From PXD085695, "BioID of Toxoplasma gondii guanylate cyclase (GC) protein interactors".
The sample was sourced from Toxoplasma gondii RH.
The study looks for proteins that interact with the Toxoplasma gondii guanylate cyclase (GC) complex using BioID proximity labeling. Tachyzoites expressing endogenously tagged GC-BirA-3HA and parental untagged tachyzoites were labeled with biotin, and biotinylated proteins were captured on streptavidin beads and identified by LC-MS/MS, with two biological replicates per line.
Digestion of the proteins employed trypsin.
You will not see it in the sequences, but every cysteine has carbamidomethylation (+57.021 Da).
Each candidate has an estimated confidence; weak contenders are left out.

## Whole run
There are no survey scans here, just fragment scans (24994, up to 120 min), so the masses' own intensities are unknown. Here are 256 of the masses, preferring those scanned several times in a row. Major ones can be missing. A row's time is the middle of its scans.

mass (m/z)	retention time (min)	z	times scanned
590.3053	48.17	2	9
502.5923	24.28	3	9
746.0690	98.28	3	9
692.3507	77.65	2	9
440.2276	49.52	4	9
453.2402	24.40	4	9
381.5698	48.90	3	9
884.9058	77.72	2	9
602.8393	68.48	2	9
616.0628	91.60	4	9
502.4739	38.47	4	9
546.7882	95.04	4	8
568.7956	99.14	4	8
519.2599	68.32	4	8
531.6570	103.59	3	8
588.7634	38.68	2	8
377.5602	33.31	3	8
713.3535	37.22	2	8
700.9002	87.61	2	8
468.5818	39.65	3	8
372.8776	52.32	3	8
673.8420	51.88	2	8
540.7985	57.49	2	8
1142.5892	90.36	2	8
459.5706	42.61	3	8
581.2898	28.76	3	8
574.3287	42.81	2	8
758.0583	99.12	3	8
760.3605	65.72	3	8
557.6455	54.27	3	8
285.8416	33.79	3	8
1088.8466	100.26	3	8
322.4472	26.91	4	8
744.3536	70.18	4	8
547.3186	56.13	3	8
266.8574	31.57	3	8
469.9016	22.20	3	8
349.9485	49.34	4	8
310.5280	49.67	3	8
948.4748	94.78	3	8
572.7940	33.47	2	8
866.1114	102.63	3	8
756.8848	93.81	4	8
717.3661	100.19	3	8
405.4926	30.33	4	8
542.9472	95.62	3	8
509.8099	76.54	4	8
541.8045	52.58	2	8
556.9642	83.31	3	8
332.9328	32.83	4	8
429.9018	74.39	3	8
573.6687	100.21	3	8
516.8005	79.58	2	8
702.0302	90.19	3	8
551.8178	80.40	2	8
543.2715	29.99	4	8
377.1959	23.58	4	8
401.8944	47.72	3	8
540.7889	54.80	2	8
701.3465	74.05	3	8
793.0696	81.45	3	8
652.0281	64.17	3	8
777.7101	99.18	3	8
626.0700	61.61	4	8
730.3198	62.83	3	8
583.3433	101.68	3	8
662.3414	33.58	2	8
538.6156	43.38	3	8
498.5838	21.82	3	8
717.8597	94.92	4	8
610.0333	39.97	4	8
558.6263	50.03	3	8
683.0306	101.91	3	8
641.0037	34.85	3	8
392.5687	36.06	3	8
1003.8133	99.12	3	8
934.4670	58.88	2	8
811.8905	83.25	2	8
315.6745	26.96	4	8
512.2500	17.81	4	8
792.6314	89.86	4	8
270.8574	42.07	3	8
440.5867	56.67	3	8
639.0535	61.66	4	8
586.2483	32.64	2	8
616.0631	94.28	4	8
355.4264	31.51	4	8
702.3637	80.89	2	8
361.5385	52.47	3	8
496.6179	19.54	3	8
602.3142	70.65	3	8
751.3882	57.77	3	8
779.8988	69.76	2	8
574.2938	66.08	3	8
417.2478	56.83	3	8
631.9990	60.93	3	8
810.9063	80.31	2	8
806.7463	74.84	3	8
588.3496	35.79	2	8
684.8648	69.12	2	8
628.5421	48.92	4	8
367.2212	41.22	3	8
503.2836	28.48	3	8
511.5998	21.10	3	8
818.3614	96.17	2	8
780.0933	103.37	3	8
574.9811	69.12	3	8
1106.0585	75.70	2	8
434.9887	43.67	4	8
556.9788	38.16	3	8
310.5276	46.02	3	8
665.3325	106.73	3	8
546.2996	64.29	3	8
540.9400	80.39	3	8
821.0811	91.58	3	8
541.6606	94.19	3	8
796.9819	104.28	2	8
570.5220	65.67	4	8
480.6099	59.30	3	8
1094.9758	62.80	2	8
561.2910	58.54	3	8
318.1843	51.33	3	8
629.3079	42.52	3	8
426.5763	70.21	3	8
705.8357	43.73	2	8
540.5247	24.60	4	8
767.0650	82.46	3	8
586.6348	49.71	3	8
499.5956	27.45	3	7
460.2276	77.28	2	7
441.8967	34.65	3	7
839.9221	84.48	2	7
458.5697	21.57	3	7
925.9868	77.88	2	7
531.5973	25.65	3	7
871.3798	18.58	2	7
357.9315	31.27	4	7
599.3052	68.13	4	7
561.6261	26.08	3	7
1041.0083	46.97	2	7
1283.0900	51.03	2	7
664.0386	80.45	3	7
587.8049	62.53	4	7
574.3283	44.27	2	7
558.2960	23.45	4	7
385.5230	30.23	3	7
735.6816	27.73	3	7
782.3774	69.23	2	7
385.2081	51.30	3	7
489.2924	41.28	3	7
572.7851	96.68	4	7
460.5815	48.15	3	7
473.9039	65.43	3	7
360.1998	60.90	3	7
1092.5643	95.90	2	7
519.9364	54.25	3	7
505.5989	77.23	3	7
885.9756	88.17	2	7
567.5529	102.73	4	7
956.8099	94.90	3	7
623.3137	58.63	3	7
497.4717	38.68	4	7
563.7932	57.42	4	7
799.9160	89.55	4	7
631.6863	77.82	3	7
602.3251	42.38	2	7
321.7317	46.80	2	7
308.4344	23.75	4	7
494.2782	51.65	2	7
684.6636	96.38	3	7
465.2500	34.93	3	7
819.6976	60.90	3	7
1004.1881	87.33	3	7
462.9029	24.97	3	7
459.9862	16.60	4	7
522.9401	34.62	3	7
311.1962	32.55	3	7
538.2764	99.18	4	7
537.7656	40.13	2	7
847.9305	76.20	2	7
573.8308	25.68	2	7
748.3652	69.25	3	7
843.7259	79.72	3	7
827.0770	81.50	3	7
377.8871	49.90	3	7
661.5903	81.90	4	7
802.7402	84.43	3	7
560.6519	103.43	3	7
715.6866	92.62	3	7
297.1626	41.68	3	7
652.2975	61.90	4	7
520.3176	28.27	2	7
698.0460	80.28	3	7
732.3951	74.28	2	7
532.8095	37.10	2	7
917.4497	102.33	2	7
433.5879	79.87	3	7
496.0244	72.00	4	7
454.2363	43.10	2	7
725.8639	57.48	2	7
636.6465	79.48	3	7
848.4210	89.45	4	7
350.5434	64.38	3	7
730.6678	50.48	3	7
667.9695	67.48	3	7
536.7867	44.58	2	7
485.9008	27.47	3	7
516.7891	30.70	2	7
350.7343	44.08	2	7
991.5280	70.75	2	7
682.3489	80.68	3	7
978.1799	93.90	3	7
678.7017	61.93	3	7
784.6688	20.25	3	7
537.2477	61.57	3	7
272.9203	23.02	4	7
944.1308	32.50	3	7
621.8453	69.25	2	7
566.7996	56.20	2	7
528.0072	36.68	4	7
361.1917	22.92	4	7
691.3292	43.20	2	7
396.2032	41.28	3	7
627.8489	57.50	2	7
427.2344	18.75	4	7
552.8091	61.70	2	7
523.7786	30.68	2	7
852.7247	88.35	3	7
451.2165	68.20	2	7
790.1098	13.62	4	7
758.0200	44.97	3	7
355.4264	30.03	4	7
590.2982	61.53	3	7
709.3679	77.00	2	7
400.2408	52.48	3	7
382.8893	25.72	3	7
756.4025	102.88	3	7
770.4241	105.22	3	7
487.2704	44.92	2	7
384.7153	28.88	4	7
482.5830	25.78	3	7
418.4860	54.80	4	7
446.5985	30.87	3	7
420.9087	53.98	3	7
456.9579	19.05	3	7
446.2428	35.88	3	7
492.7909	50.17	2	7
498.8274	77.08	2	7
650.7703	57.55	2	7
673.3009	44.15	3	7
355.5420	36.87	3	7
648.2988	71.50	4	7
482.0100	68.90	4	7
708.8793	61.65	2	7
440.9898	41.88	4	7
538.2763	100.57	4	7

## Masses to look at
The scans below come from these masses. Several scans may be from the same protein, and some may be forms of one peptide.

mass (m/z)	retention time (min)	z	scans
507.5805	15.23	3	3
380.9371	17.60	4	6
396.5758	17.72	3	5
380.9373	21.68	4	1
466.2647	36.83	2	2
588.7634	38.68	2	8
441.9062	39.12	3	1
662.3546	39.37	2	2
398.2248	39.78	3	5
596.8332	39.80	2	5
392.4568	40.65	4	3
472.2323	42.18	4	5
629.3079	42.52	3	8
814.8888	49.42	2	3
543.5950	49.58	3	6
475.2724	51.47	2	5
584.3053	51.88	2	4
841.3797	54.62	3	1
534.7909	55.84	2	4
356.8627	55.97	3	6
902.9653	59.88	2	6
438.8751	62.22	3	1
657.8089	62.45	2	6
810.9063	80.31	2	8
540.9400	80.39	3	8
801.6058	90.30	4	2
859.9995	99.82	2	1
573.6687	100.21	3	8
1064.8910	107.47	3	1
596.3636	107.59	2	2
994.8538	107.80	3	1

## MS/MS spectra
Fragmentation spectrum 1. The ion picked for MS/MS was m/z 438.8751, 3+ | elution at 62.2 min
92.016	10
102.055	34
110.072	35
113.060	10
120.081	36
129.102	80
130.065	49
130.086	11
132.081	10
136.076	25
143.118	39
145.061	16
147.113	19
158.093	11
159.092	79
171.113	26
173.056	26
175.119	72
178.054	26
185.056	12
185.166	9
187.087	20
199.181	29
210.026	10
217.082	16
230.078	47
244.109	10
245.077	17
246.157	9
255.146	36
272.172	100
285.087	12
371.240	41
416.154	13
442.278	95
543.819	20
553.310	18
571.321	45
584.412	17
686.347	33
Plausible peptides:
1. DGGVGGWDEAVPR (confidence 99%)
Fragment matches: 102.055 immonium E | 143.118 int. AV-28 | 145.061 a2 | 158.093 y1-17 | 159.092 immonium W | 171.113 int. AV | 173.056 b2 | 175.119 y1 | 217.082 int. DE-28 | 230.078 b3 | 244.109 int. GW | 245.077 int. DE | 255.146 y2-17 | 272.172 y2 | 371.240 y3 | 416.154 int. GGWD | 442.278 y4 | 553.310 y5-18 | 571.321 y5 | 686.347 y6

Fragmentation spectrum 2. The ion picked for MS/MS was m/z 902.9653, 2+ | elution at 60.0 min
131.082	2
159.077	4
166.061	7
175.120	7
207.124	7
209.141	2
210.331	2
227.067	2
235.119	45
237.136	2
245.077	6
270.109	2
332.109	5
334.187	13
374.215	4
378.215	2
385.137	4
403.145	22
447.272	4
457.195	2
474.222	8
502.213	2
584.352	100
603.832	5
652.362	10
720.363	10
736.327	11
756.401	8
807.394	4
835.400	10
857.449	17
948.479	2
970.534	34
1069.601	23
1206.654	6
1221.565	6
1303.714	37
Plausible peptides:
1. ASEDVPHVLTGDPIAQR (confidence 99%)
Fragment matches: 131.082 a2 | 159.077 b2 | 175.120 y1 | 207.124 int. PH-28 | 209.141 int. HV-28 | 227.067 int. ED-18 | 235.119 int. PH | 237.136 int. HV | 245.077 int. ED | 270.109 b3-18 | 332.109 int. SED | 334.187 int. VPH | 374.215 y3 | 385.137 b4-18 | 403.145 b4 | 447.272 int. PHVL | 474.222 a5 | 502.213 b5 | 584.352 y5 | 603.832 y11^2 | 652.362 y12^2 | 736.327 b7 | 756.401 y7 | 807.394 b16-17^2 | 835.400 b8 | 857.449 y8 | 948.479 b9 | 970.534 y9 | 1069.601 y10 | 1206.654 y11 | 1221.565 b12 | 1303.714 y12

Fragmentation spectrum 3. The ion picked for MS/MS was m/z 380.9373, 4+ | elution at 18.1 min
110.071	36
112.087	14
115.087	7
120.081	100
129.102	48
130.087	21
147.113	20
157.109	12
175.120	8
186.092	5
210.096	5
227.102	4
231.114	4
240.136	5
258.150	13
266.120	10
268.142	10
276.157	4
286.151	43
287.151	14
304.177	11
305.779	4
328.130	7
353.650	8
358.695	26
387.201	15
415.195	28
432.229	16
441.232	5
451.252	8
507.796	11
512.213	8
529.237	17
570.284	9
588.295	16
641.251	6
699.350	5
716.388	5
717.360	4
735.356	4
Plausible peptides:
1. REENEFFRHEK (confidence 99%)
Fragment matches: 110.071 immonium H | 112.087 immonium R-17 | 120.081 immonium F | 129.102 y1-18 | 130.087 y1-17 | 147.113 y1 | 268.142 b2-18 | 276.157 y2 | 286.151 b2 | 304.177 int. FR | 358.695 y5^2 | 387.201 a3 | 415.195 b3 | 432.229 y6^2 | 512.213 b4-17 | 529.237 b4 | 570.284 int. FRHE | 641.251 b5-17 | 699.350 y5-17 | 716.388 y5

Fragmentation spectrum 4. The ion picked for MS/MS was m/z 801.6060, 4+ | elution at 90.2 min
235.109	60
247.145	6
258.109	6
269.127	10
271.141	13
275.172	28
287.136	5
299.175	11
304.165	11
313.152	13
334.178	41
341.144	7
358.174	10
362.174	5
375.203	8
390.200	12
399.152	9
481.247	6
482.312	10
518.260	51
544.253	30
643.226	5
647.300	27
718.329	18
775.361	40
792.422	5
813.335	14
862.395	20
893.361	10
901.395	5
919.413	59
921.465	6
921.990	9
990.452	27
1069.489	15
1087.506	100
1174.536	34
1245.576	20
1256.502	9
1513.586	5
Plausible peptides:
1. SFVFDEGEETDAEGFVAQASPAGSGAEGADGAK (confidence 99%)
Fragment matches: 235.109 b2 | 247.145 int. FV | 258.109 int. AEG | 269.127 int. QAS-18 | 271.141 int. AQA | 275.172 y3 | 287.136 int. QAS | 299.175 int. VAQ | 304.165 int. GFV | 313.152 int. SPAG | 334.178 b3 | 358.174 int. AQAS | 362.174 int. VFD | 375.203 int. GFVA | 390.200 y4 | 481.247 b4 | 518.260 y6 | 544.253 y13^2 | 647.300 y7 | 775.361 y9 | 862.395 y10 | 893.361 b8-18 | 901.395 y11-18 | 919.413 y11 | 990.452 y12 | 1069.489 y13-18 | 1087.506 y13 | 1174.536 y14 | 1245.576 y15 | 1256.502 b11 | 1513.586 b14

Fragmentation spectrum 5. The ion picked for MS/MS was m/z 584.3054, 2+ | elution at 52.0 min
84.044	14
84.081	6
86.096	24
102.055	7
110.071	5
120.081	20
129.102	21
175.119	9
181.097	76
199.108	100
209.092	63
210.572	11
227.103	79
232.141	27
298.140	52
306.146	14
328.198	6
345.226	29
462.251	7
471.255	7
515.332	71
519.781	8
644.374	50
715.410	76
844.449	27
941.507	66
Plausible peptides:
1. EPPEAEGLLGR (confidence 99%)
Fragment matches: 84.044 immonium E-18 | 86.096 immonium L/I | 102.055 a1 | 175.119 y1 | 199.108 a2 | 209.092 b2-18 | 227.103 b2 | 232.141 y2 | 298.140 int. PEA | 306.146 b3-18 | 328.198 y3-17 | 345.226 y3 | 462.251 y9-18^2 | 471.255 y9^2 | 515.332 y5 | 519.781 y10^2 | 644.374 y6 | 715.410 y7 | 844.449 y8 | 941.507 y9

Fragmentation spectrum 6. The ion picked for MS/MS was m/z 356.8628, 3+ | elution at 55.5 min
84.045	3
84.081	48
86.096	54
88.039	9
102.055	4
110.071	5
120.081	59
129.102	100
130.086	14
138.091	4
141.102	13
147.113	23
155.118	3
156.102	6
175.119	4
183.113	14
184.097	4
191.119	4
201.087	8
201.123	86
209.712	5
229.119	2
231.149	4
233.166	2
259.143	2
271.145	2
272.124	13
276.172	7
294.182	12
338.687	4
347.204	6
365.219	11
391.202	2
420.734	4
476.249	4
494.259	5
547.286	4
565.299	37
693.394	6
Plausible peptides:
1. DLFKAEAFK (confidence 99%)
Fragment matches: 84.045 immonium E-18 | 84.081 immonium K-17 | 86.096 immonium L/I | 88.039 a1 | 102.055 immonium E | 120.081 immonium F | 129.102 y1-18 | 130.086 y1-17 | 147.113 y1 | 183.113 y3^2 | 201.087 int. AE | 201.123 a2 | 229.119 b2 | 272.124 int. AEA | 276.172 y2-18 | 294.182 y2 | 338.687 y6-17^2 | 347.204 y6^2 | 365.219 y3 | 420.734 y7^2 | 476.249 y4-18 | 494.259 y4 | 547.286 y5-18 | 565.299 y5 | 693.394 y6

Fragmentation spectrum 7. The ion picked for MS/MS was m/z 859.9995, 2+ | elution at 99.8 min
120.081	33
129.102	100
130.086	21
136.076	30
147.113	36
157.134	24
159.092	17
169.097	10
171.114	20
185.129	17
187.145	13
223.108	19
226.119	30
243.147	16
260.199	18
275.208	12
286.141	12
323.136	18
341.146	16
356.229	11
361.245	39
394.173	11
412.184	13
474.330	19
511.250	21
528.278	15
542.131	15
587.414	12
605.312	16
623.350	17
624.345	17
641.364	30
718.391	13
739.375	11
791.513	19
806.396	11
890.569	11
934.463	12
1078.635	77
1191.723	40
Plausible peptides:
1. VADNKIGMVGFLITLK (confidence 99%)
Fragment matches: 120.081 immonium F | 129.102 y1-18 | 130.086 y1-17 | 147.113 y1 | 171.114 b2 | 243.147 int. NK | 260.199 y2 | 286.141 b3 | 356.229 int. NKI | 361.245 y3 | 474.330 y4 | 511.250 b5-17 | 528.278 b5 | 587.414 y5 | 623.350 b6-18 | 641.364 b6 | 890.569 y8 | 1078.635 y10 | 1191.723 y11

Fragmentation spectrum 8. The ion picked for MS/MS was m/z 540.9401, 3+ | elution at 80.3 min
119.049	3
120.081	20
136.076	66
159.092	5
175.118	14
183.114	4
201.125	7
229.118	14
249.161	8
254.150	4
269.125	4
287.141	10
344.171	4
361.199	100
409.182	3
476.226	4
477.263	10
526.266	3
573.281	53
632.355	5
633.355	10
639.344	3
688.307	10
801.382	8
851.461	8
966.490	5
Plausible peptides:
1. VSAQGTLYLDPDWR (confidence 90%)
Fragment matches: 136.076 immonium Y | 159.092 immonium W | 175.118 y1 | 201.125 int. LD-28 | 229.118 int. LD | 287.141 y4^2 | 344.171 y2-17 | 361.199 y2 | 476.226 y3 | 526.266 b6-18 | 573.281 y4 | 639.344 b7-18 | 688.307 y5 | 801.382 y6

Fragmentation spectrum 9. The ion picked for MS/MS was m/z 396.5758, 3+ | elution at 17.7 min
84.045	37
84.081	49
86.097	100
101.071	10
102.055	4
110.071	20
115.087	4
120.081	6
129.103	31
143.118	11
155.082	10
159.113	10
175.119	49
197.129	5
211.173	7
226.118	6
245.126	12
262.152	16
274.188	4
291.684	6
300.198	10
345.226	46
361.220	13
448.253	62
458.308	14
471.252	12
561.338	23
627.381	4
Plausible peptides:
1. KKQELLSVSR (confidence 99%)
Fragment matches: 84.045 immonium E-18 | 84.081 immonium K-17 | 86.097 immonium L/I | 101.071 immonium Q | 102.055 immonium E | 129.103 b2^2 | 175.119 y1 | 245.126 y2-17 | 262.152 y2 | 361.220 y3 | 448.253 y4 | 561.338 y5 | 627.381 b5

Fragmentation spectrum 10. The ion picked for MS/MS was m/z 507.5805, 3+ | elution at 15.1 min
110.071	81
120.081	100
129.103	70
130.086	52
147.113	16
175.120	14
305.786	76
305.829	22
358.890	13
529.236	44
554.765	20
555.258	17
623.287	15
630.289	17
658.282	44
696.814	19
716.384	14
Same neutral mass as scan 3, in a different charge state, but 3 min earlier. The peaks in common include scan 3's b4, y1 and y5.
Plausible peptides:
1. REENEFFRHEK (confidence 99%)
Fragment matches: 110.071 immonium H | 120.081 immonium F | 129.103 y1-18 | 130.086 y1-17 | 147.113 y1 | 529.236 b4 | 554.765 b8^2 | 623.287 b9^2 | 630.289 a5 | 658.282 b5 | 716.384 y5

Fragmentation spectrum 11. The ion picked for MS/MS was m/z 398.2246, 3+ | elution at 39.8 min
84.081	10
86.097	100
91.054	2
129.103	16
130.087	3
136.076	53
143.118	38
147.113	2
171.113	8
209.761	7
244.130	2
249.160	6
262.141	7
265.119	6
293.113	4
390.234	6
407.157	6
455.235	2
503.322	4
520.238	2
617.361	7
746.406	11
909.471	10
Plausible peptides:
1. IGLYENLKDK (confidence 99%)
Fragment matches: 84.081 immonium K-17 | 86.097 immonium L/I | 129.103 y1-18 | 130.087 y1-17 | 136.076 immonium Y | 143.118 a2 | 147.113 y1 | 171.113 b2 | 244.130 y2-18 | 262.141 y2 | 265.119 int. YE-28 | 293.113 int. YE | 390.234 y3 | 407.157 int. YEN | 455.235 y7^2 | 503.322 y4 | 520.238 int. LYEN | 617.361 y5 | 746.406 y6 | 909.471 y7

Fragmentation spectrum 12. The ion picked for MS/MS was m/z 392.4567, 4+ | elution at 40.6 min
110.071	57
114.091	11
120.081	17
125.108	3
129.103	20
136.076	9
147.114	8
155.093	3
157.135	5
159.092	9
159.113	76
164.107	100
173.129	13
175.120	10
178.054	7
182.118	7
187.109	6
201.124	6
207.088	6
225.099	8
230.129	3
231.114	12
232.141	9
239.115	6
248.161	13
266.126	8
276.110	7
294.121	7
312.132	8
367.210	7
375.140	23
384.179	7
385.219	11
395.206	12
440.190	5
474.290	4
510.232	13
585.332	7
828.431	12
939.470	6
Plausible peptides:
1. LSVSSHQGSWLHTK (confidence 90%)
Fragment matches: 110.071 immonium H | 129.103 y1-18 | 147.114 y1 | 159.092 immonium W | 173.129 a2 | 201.124 b2 | 248.161 y2 | 294.121 int. SSH-18 | 312.132 int. SSH | 367.210 y3-18 | 385.219 y3 | 440.190 int. SSHQ | 828.431 y7 | 939.470 y8-17

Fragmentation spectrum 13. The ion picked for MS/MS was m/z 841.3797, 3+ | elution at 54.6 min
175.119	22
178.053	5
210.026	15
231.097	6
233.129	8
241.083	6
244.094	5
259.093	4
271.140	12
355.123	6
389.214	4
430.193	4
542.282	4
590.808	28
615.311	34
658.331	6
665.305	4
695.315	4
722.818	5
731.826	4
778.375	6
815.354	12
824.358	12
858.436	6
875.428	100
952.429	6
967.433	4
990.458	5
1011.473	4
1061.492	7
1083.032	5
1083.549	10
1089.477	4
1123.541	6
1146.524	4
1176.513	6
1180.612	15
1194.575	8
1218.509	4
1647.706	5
Plausible peptides:
1. EENEFFRHEKDADPYPEVDR (confidence 99%)
Fragment matches: 175.119 y1 | 231.097 a2 | 241.083 b2-18 | 244.094 int. EN | 259.093 b2 | 355.123 b3-18 | 389.214 y3 | 430.193 int. KDAD | 615.311 y5 | 722.818 b11-17^2 | 778.375 y6 | 815.354 b13-18^2 | 824.358 b13^2 | 875.428 y7 | 990.458 y8 | 1061.492 y9 | 1089.477 b8 | 1176.513 y10 | 1218.509 b9 | 1647.706 b13

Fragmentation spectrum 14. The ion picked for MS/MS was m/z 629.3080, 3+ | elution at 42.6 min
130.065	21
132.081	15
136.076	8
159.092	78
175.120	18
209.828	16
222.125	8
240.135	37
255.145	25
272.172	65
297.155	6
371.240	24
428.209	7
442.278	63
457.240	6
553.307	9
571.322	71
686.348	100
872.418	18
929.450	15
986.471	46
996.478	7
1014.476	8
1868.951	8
Compared with scan 1, the neutral mass is about 571.30 Da heavier. Shared peaks include scan 1's y1, y2, y3, y4, y5 and y6.
Plausible peptides:
1. EKGEKDGGVGGWDEAVPR (confidence 99%)
Fragment matches: 159.092 immonium W | 175.120 y1 | 240.135 b2-18 | 255.145 y2-17 | 272.172 y2 | 297.155 b3-18 | 371.240 y3 | 428.209 y7-17^2 | 442.278 y4 | 553.307 y5-18 | 571.322 y5 | 686.348 y6 | 929.450 y8 | 986.471 y9 | 996.478 b11-18

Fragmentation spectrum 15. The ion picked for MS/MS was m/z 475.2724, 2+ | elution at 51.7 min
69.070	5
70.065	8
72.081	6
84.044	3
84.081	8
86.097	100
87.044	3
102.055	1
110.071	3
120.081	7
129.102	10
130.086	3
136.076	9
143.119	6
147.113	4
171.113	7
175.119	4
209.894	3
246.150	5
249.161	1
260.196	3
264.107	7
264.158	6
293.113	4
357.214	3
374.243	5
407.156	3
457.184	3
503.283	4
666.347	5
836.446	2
Compared with scan 11, the neutral mass is about 243.12 Da lighter. Recurring here: that scan's b2 and y1. Moved by the same mass: that scan's y4 to 260.196 (y2 here), y5 to 374.243 (y3 here), y6 to 503.283 (y4 here), y7 to 666.347 (y5 here).
Plausible peptides:
1. IGLYENLK (confidence 99%)
Fragment matches: 84.044 immonium E-18 | 84.081 immonium K-17 | 86.097 immonium L/I | 102.055 immonium E | 129.102 y1-18 | 130.086 y1-17 | 136.076 immonium Y | 143.119 a2 | 147.113 y1 | 171.113 b2 | 260.196 y2 | 293.113 int. YE | 357.214 y3-17 | 374.243 y3 | 407.156 int. YEN | 503.283 y4 | 666.347 y5 | 836.446 y7

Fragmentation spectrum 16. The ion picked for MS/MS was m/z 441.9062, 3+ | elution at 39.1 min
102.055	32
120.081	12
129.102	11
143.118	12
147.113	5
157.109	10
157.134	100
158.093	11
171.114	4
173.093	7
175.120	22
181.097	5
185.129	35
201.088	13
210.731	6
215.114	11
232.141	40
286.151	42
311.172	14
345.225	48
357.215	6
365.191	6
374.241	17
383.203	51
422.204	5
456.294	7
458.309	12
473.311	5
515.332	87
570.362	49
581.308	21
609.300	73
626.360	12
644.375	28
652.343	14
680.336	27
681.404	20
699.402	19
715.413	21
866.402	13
Relative to scan 5, the neutral mass is about 156.10 Da heavier. The peaks in common include scan 5's y1, y2, y3, y5, y6 and y7. Shifted by that mass: that scan's b2 to 383.203 (b3 here).
Plausible peptides:
1. REPPEAEGLLGR (confidence 99%)
Fragment matches: 102.055 immonium E | 143.118 int. GL-28 | 157.109 y1-18 | 158.093 y1-17 | 171.114 int. GL | 173.093 int. EA-28 | 175.120 y1 | 201.088 int. EA | 215.114 y2-17 | 232.141 y2 | 286.151 b2 | 345.225 y3 | 365.191 b3-18 | 383.203 b3 | 458.309 y4 | 515.332 y5 | 581.308 a5 | 609.300 b5 | 626.360 y6-18 | 644.375 y6 | 652.343 a6 | 680.336 b6 | 715.413 y7 | 866.402 b8

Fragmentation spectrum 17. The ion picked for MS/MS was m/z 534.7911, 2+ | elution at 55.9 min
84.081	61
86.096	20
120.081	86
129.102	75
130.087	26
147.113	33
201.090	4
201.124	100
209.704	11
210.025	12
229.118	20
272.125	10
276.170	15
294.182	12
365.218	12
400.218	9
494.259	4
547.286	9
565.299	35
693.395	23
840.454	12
Same neutral mass as scan 6, in a different charge state and at about the same time. Shared peaks include that scan's b2, y1, y2, y3, y4, y5 and y6.
Plausible peptides:
1. DLFKAEAFK (confidence 99%)
Fragment matches: 84.081 immonium K-17 | 86.096 immonium L/I | 120.081 immonium F | 129.102 y1-18 | 130.087 y1-17 | 147.113 y1 | 201.124 a2 | 229.118 b2 | 272.125 int. AEA | 276.170 y2-18 | 294.182 y2 | 365.218 y3 | 400.218 int. KAEA | 494.259 y4 | 547.286 y5-18 | 565.299 y5 | 693.395 y6

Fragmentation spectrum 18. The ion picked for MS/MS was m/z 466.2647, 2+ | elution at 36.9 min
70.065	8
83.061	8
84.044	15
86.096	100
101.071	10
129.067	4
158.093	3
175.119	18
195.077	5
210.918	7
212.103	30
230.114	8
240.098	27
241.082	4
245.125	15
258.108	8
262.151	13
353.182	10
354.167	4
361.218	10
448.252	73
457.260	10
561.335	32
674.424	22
Relative to scan 9, the neutral mass is about 256.19 Da lighter. Recurring here: that scan's y1, y2, y3, y4 and y5.
Plausible peptides:
1. QELLSVSR (confidence 99%)
Fragment matches: 84.044 immonium E-18 | 86.096 immonium L/I | 101.071 a1 | 158.093 y1-17 | 175.119 y1 | 230.114 a2 | 240.098 b2-18 | 241.082 b2-17 | 245.125 y2-17 | 258.108 b2 | 262.151 y2 | 353.182 b3-18 | 354.167 b3-17 | 361.218 y3 | 448.252 y4 | 457.260 parent-18^2 | 561.335 y5 | 674.424 y6

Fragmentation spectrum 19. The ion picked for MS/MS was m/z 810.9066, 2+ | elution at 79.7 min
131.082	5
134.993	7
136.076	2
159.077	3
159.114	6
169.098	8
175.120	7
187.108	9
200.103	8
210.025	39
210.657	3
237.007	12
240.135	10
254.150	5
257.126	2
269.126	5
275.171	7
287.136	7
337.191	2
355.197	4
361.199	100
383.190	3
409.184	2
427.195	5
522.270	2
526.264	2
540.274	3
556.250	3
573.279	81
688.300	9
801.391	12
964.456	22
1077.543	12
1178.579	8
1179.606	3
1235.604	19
The same neutral mass as scan 8, at another charge. The peaks in common include that scan's y1, y2, y4, y5 and y6.
Plausible peptides:
1. VSAQGTLYLDPDWR (confidence 99%)
Fragment matches: 131.082 int. SA-28 | 136.076 immonium Y | 159.077 int. SA | 159.114 a2 | 169.098 b2-18 | 175.120 y1 | 187.108 b2 | 200.103 int. AQ | 240.135 b3-18 | 257.126 int. AQG | 269.126 int. SAQ-18 | 287.136 int. SAQ | 361.199 y2 | 526.264 b6-18 | 556.250 y4-17 | 573.279 y4 | 688.300 y5 | 801.391 y6 | 964.456 y7 | 1077.543 y8 | 1178.579 y9 | 1235.604 y10

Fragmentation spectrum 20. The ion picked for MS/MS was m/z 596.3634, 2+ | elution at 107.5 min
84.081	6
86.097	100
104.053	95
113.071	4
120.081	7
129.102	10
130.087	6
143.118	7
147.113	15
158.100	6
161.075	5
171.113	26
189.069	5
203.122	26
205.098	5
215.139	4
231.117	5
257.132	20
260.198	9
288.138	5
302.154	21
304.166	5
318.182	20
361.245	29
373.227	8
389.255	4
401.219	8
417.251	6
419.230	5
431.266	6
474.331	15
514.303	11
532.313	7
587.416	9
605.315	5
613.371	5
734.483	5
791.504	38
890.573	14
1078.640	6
Relative to scan 7, the neutral mass is about 527.27 Da lighter. The peaks in common include that scan's y1, y2, y3, y4, y5, y8 and y10.
Plausible peptides:
1. IGMVGFLITLK (confidence 99%)
Fragment matches: 84.081 immonium K-17 | 86.097 immonium L/I | 104.053 immonium M | 120.081 immonium F | 129.102 y1-18 | 130.087 y1-17 | 143.118 a2 | 147.113 y1 | 161.075 int. GM-28 | 171.113 b2 | 189.069 int. GM | 203.122 int. MV-28 | 205.098 int. GF | 215.139 int. IT | 231.117 int. MV | 260.198 y2 | 288.138 int. GMV | 302.154 b3 | 304.166 int. VGF | 318.182 int. GFL | 361.245 y3 | 373.227 a4 | 401.219 b4 | 417.251 int. VGFL | 431.266 int. GFLI | 474.331 y4 | 587.416 y5 | 605.315 b6 | 734.483 y6 | 791.504 y7 | 890.573 y8 | 1078.640 y10

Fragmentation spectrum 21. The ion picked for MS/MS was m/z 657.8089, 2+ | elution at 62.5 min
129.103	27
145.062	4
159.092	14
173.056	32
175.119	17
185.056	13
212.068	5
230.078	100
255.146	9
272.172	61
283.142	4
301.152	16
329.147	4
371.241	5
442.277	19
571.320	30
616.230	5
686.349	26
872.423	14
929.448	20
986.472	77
Same neutral mass as scan 1, at another charge and at about the same time. The peaks in common include scan 1's b2, b3, y1, y2, y3, y4, y5 and y6.
Plausible peptides:
1. DGGVGGWDEAVPR (confidence 99%)
Fragment matches: 145.062 a2 | 159.092 immonium W | 173.056 b2 | 175.119 y1 | 212.068 b3-18 | 230.078 b3 | 255.146 y2-17 | 272.172 y2 | 301.152 a4 | 329.147 b4 | 371.241 y3 | 442.277 y4 | 571.320 y5 | 686.349 y6 | 872.423 y7 | 929.448 y8 | 986.472 y9

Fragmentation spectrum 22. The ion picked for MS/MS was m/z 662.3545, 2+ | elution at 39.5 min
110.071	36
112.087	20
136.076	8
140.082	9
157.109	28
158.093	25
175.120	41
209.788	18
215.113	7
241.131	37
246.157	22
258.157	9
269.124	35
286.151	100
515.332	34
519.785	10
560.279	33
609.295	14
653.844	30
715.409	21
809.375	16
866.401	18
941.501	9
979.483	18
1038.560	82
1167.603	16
The same neutral mass as scan 16, in a different charge state and at about the same time. Shared peaks include that scan's b2, b5, b8, y1, y5 and y7.
Plausible peptides:
1. REPPEAEGLLGR (confidence 99%)
Fragment matches: 112.087 immonium R-17 | 157.109 y1-18 | 158.093 y1-17 | 175.120 y1 | 215.113 y2-17 | 258.157 a2 | 269.124 b2-17 | 286.151 b2 | 515.332 y5 | 519.785 y10^2 | 609.295 b5 | 653.844 parent-17^2 | 715.409 y7 | 809.375 b7 | 866.401 b8 | 941.501 y9 | 979.483 b9 | 1038.560 y10 | 1167.603 y11

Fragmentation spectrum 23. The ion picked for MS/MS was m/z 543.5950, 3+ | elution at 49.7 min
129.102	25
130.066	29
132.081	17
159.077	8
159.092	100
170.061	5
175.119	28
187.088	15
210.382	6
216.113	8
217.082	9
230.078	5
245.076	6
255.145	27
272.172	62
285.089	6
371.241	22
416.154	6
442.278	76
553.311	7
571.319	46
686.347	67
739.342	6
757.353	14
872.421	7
Against scan 14, this peptide measures about 257.14 Da lighter. Recurring here: that scan's y1, y2, y3, y4, y5 and y6.
Plausible peptides:
1. GEKDGGVGGWDEAVPR (confidence 90%)
Fragment matches: 159.077 a2 | 159.092 immonium W | 175.119 y1 | 217.082 int. DE-28 | 230.078 int. DGG | 245.076 int. DE | 255.145 y2-17 | 272.172 y2 | 371.241 y3 | 416.154 int. GGWD | 442.278 y4 | 553.311 y5-18 | 571.319 y5 | 686.347 y6 | 739.342 b9-18 | 757.353 b9 | 872.421 y7

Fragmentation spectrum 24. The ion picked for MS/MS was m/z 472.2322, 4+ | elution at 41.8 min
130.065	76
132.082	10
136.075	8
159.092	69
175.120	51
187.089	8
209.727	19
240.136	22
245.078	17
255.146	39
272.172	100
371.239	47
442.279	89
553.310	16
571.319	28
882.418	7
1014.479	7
The same neutral mass as scan 14, in a different charge state. Recurring here: that scan's y1, y2, y3, y4 and y5.
Plausible peptides:
1. EKGEKDGGVGGWDEAVPR (confidence 90%)
Fragment matches: 159.092 immonium W | 175.120 y1 | 240.136 b2-18 | 245.078 int. DE | 255.146 y2-17 | 272.172 y2 | 371.239 y3 | 442.279 y4 | 553.310 y5-18 | 571.319 y5 | 882.418 b9-18 | 1014.479 b11

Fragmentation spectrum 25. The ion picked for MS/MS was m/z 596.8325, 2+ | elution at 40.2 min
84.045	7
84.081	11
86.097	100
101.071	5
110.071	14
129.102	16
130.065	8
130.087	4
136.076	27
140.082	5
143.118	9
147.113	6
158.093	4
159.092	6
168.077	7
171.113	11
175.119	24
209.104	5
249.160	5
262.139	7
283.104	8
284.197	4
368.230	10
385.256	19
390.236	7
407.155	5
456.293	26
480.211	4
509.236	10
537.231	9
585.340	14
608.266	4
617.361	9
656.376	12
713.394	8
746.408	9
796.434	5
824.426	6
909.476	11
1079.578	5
The same neutral mass as scan 11, in a different charge state and at about the same time. The peaks in common include scan 11's b2, y1, y2, y3, y5, y6 and y7.
Plausible peptides:
1. IGLYENLKDK (confidence 99%)
Fragment matches: 84.045 immonium E-18 | 84.081 immonium K-17 | 86.097 immonium L/I | 129.102 y1-18 | 130.087 y1-17 | 136.076 immonium Y | 143.118 a2 | 147.113 y1 | 171.113 b2 | 262.139 y2 | 284.197 b3 | 390.236 y3 | 407.155 int. YEN | 617.361 y5 | 746.408 y6 | 909.476 y7 | 1079.578 y9

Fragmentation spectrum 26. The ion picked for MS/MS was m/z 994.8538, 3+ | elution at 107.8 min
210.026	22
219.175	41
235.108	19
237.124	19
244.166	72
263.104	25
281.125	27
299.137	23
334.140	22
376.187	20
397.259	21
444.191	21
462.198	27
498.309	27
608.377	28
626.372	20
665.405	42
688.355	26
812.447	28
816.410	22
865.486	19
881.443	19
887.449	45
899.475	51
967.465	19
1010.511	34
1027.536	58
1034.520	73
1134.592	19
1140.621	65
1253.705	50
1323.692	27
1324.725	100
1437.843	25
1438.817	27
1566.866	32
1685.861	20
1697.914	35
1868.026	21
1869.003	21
Plausible peptides:
1. AGSTYIFDFLGLMEIALLQSWQTHLK (confidence 99%)
Fragment matches: 235.108 int. FD-28 | 263.104 int. FD | 299.137 b4-18 | 376.187 int. IFD | 397.259 y3 | 462.198 b5-18 | 498.309 y4 | 626.372 y5 | 812.447 y6 | 899.475 y7 | 1010.511 y8-17 | 1027.536 y8 | 1140.621 y9 | 1253.705 y10 | 1324.725 y11 | 1437.843 y12 | 1566.866 y13 | 1697.914 y14 | 1868.026 y16

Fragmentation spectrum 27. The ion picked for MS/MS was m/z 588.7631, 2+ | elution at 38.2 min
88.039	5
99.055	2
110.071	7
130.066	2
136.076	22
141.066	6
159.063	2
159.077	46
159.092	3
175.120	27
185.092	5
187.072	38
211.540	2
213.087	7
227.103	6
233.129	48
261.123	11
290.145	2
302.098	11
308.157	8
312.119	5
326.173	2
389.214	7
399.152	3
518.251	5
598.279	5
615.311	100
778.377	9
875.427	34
Relative to scan 13, the neutral mass is about 1345.61 Da lighter. Shared peaks include scan 13's y1, y3, y5, y6 and y7. Shifted by that mass: that scan's b13 to 302.098 (b3 here).
Plausible peptides:
1. DADPYPEVDR (confidence 99%)
Fragment matches: 88.039 a1 | 136.076 immonium Y | 159.077 a2 | 175.120 y1 | 185.092 int. DP-28 | 187.072 b2 | 213.087 int. DP | 227.103 int. PE | 233.129 int. PY-28 | 261.123 int. PY | 290.145 y2 | 302.098 b3 | 308.157 y5^2 | 326.173 int. PEV | 389.214 y3 | 399.152 b4 | 518.251 y4 | 598.279 y5-17 | 615.311 y5 | 778.377 y6 | 875.427 y7

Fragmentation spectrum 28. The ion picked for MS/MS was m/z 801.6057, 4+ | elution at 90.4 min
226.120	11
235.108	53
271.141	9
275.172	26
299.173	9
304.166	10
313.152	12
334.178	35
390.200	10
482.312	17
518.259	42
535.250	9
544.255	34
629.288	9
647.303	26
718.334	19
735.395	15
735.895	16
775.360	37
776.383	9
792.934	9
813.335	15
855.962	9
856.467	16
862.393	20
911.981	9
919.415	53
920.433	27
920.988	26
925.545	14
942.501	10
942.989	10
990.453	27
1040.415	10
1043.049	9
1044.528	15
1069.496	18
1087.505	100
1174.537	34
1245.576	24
The same precursor as scan 4 and at about the same time. Recurring here: that scan's y9, y10, y11, y12, y13, y13^2, y14 and y15.
Plausible peptides:
1. SFVFDEGEETDAEGFVAQASPAGSGAEGADGAK (confidence 90%)
Fragment matches: 226.120 int. PAG | 235.108 b2 | 271.141 int. AQA | 275.172 y3 | 299.173 int. VAQ | 304.166 int. GFV | 313.152 int. SPAG | 334.178 b3 | 390.200 y4 | 518.259 y6 | 535.250 y13-18^2 | 544.255 y13^2 | 629.288 y7-18 | 647.303 y7 | 718.334 y8 | 775.360 y9 | 862.393 y10 | 919.415 y11 | 990.453 y12 | 1040.415 b9 | 1069.496 y13-18 | 1087.505 y13 | 1174.537 y14 | 1245.576 y15

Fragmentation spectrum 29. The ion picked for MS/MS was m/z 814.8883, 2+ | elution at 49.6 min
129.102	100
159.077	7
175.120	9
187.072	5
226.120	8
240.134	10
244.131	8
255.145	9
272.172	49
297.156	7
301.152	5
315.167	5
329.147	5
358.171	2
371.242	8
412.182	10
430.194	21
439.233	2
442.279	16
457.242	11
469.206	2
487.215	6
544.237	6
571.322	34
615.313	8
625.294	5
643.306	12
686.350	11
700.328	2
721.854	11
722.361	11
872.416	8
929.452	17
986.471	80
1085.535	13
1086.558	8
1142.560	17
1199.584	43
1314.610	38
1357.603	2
Same neutral mass as scan 23, at another charge and at about the same time. The peaks in common include that scan's y1, y2, y3, y4, y5 and y6.
Plausible peptides:
1. GEKDGGVGGWDEAVPR (confidence 99%)
Fragment matches: 159.077 a2 | 175.120 y1 | 187.072 b2 | 244.131 int. KD | 255.145 y2-17 | 272.172 y2 | 297.156 b3-18 | 301.152 int. KDG | 315.167 b3 | 329.147 int. DGGV | 358.171 int. KDGG | 371.242 y3 | 412.182 b4-18 | 430.194 b4 | 442.279 y4 | 469.206 b5-18 | 487.215 b5 | 544.237 b6 | 571.322 y5 | 615.313 a7 | 625.294 b7-18 | 643.306 b7 | 686.350 y6 | 700.328 b8 | 721.854 y14^2 | 722.361 y14^2 isotope | 929.452 y8 | 986.471 y9 | 1085.535 y10 | 1142.560 y11 | 1199.584 y12 | 1314.610 y13 | 1357.603 b14

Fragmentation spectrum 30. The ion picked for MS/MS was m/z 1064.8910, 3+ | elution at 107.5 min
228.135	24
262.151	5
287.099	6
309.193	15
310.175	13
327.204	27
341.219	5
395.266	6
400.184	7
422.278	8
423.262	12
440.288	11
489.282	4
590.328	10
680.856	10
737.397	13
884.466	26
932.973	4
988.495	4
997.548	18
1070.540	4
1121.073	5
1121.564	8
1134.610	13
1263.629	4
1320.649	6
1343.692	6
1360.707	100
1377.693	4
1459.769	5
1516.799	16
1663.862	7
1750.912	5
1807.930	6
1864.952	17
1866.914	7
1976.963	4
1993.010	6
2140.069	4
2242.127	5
Plausible peptides:
1. QVVLLGNDITFQGGSFGVPEHLFFTQVSR (confidence 99%)
Fragment matches: 228.135 b2 | 262.151 y2 | 287.099 int. GND | 309.193 b3-18 | 310.175 b3-17 | 327.204 b3 | 400.184 int. LGND | 422.278 b4-18 | 423.262 b4-17 | 440.288 b4 | 489.282 y4 | 590.328 y5 | 680.856 y11^2 | 737.397 y6 | 884.466 y7 | 932.973 y17^2 | 988.495 y18-17^2 | 997.548 y8 | 1070.540 y19^2 | 1121.073 y20^2 | 1134.610 y9 | 1320.649 y24^2 | 1343.692 y11-17 | 1360.707 y11 | 1459.769 y12 | 1516.799 y13 | 1663.862 y14 | 1750.912 y15 | 1807.930 y16 | 1864.952 y17 | 1993.010 y18 | 2140.069 y19

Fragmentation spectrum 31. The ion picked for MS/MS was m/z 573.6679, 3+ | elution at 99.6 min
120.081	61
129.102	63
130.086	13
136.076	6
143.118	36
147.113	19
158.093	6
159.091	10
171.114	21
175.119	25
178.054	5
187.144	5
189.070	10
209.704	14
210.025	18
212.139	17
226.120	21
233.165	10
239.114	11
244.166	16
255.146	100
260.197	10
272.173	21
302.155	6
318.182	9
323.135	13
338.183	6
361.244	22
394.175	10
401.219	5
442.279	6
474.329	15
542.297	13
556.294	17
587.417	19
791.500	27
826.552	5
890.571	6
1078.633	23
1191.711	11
The same neutral mass as scan 7, in a different charge state and at about the same time. The peaks in common include scan 7's y1, y2, y3, y4, y5, y8, y10 and y11.
Plausible peptides:
1. VADNKIGMVGFLITLK (confidence 99%)
Fragment matches: 120.081 immonium F | 129.102 y1-18 | 130.086 y1-17 | 143.118 a2 | 147.113 y1 | 171.114 b2 | 260.197 y2 | 302.155 int. IGM | 318.182 int. GFL | 361.244 y3 | 401.219 int. IGMV | 474.329 y4 | 587.417 y5 | 791.500 y7 | 890.571 y8 | 1078.633 y10 | 1191.711 y11

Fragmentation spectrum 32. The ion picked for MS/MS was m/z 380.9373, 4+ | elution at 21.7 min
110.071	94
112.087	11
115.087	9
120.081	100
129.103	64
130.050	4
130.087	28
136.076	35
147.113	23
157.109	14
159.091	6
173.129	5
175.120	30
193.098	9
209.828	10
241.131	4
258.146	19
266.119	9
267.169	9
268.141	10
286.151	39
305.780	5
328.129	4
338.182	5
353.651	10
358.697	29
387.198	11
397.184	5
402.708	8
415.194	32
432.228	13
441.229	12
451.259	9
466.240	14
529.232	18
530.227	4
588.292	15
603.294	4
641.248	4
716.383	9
Same precursor as scan 3, but 4 min later. Recurring here: scan 3's b2, b3, b4, y1, y5, y5^2 and y6^2.
Plausible peptides:
1. REENEFFRHEK (confidence 99%)
Fragment matches: 110.071 immonium H | 112.087 immonium R-17 | 120.081 immonium F | 129.103 y1-18 | 130.087 y1-17 | 147.113 y1 | 258.146 y2-18 | 268.141 b2-18 | 286.151 b2 | 358.697 y5^2 | 387.198 a3 | 397.184 b3-18 | 415.194 b3 | 432.228 y6^2 | 529.232 b4 | 641.248 b5-17 | 716.383 y5

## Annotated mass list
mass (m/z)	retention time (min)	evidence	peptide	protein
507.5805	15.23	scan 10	REENEFFRHEK	Acetyl-CoA carboxylase ACC1 (A0A7J6KFZ0)
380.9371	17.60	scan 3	REENEFFRHEK	Acetyl-CoA carboxylase ACC1 (A0A7J6KFZ0)
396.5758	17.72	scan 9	KKQELLSVSR	Acetyl-CoA carboxylase ACC1 (A0A7J6KFZ0)
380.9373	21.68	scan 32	REENEFFRHEK	Acetyl-CoA carboxylase ACC1 (A0A7J6KFZ0)
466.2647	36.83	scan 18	QELLSVSR	Acetyl-CoA carboxylase ACC1 (A0A7J6KFZ0)
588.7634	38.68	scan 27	DADPYPEVDR	Acetyl-CoA carboxylase ACC1 (A0A7J6KFZ0)
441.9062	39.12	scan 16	REPPEAEGLLGR	Acetyl-CoA carboxylase ACC1 (A0A7J6KFZ0)
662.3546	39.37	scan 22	REPPEAEGLLGR	Acetyl-CoA carboxylase ACC1 (A0A7J6KFZ0)
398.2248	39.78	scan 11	IGLYENLKDK	Acetyl-CoA carboxylase ACC1 (A0A7J6KFZ0)
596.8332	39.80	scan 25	IGLYENLKDK	Acetyl-CoA carboxylase ACC1 (A0A7J6KFZ0)
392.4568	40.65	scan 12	LSVSSHQGSWLHTK	Acetyl-CoA carboxylase ACC1 (A0A7J6KFZ0)
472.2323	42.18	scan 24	EKGEKDGGVGGWDEAVPR	Acetyl-CoA carboxylase ACC1 (A0A7J6KFZ0)
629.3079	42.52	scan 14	EKGEKDGGVGGWDEAVPR	Acetyl-CoA carboxylase ACC1 (A0A7J6KFZ0)
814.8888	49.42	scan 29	GEKDGGVGGWDEAVPR	Acetyl-CoA carboxylase ACC1 (A0A7J6KFZ0)
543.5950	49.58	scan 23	GEKDGGVGGWDEAVPR	Acetyl-CoA carboxylase ACC1 (A0A7J6KFZ0)
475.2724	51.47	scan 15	IGLYENLK	Acetyl-CoA carboxylase ACC1 (A0A7J6KFZ0)
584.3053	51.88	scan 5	EPPEAEGLLGR	Acetyl-CoA carboxylase ACC1 (A0A7J6KFZ0)
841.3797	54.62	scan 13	EENEFFRHEKDADPYPEVDR	Acetyl-CoA carboxylase ACC1 (A0A7J6KFZ0)
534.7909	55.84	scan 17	DLFKAEAFK	Acetyl-CoA carboxylase ACC1 (A0A7J6KFZ0)
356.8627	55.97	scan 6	DLFKAEAFK	Acetyl-CoA carboxylase ACC1 (A0A7J6KFZ0)
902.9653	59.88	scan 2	ASEDVPHVLTGDPIAQR	Acetyl-CoA carboxylase ACC1 (A0A7J6KFZ0)
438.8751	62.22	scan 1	DGGVGGWDEAVPR	Acetyl-CoA carboxylase ACC1 (A0A7J6KFZ0)
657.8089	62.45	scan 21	DGGVGGWDEAVPR	Acetyl-CoA carboxylase ACC1 (A0A7J6KFZ0)
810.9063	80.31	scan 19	VSAQGTLYLDPDWR	Acetyl-CoA carboxylase ACC1 (A0A7J6KFZ0)
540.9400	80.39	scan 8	VSAQGTLYLDPDWR	Acetyl-CoA carboxylase ACC1 (A0A7J6KFZ0)
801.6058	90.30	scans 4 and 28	SFVFDEGEETDAEGFVAQASPAGSGAEGADGAK	Acetyl-CoA carboxylase ACC1 (A0A7J6KFZ0)
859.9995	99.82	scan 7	VADNKIGMVGFLITLK	Acetyl-CoA carboxylase ACC1 (A0A7J6KFZ0)
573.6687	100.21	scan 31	VADNKIGMVGFLITLK	Acetyl-CoA carboxylase ACC1 (A0A7J6KFZ0)
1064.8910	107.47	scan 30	QVVLLGNDITFQGGSFGVPEHLFFTQVSR	Acetyl-CoA carboxylase ACC1 (A0A7J6KFZ0)
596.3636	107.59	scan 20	IGMVGFLITLK	Acetyl-CoA carboxylase ACC1 (A0A7J6KFZ0)
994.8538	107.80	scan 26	AGSTYIFDFLGLMEIALLQSWQTHLK	Acetyl-CoA carboxylase ACC1 (A0A7J6KFZ0)

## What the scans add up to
- Scans 1, 2, 3, 4, 5, 6, 7, 8, 9, 10, 11, 12, 13, 14, 15, 16, 17, 18, 19, 20, 21, 22, 23, 24, 25, 26, 27, 28, 29, 30, 31 and 32: 21 peptides of Acetyl-CoA carboxylase ACC1 (TGRH88_000360, A0A7J6KFZ0). These scans cover residues 1689-1752, 1772-1783, 1824-1854, 1865-1947, 1956-1984 and 2004-2013 of its 2600 residues.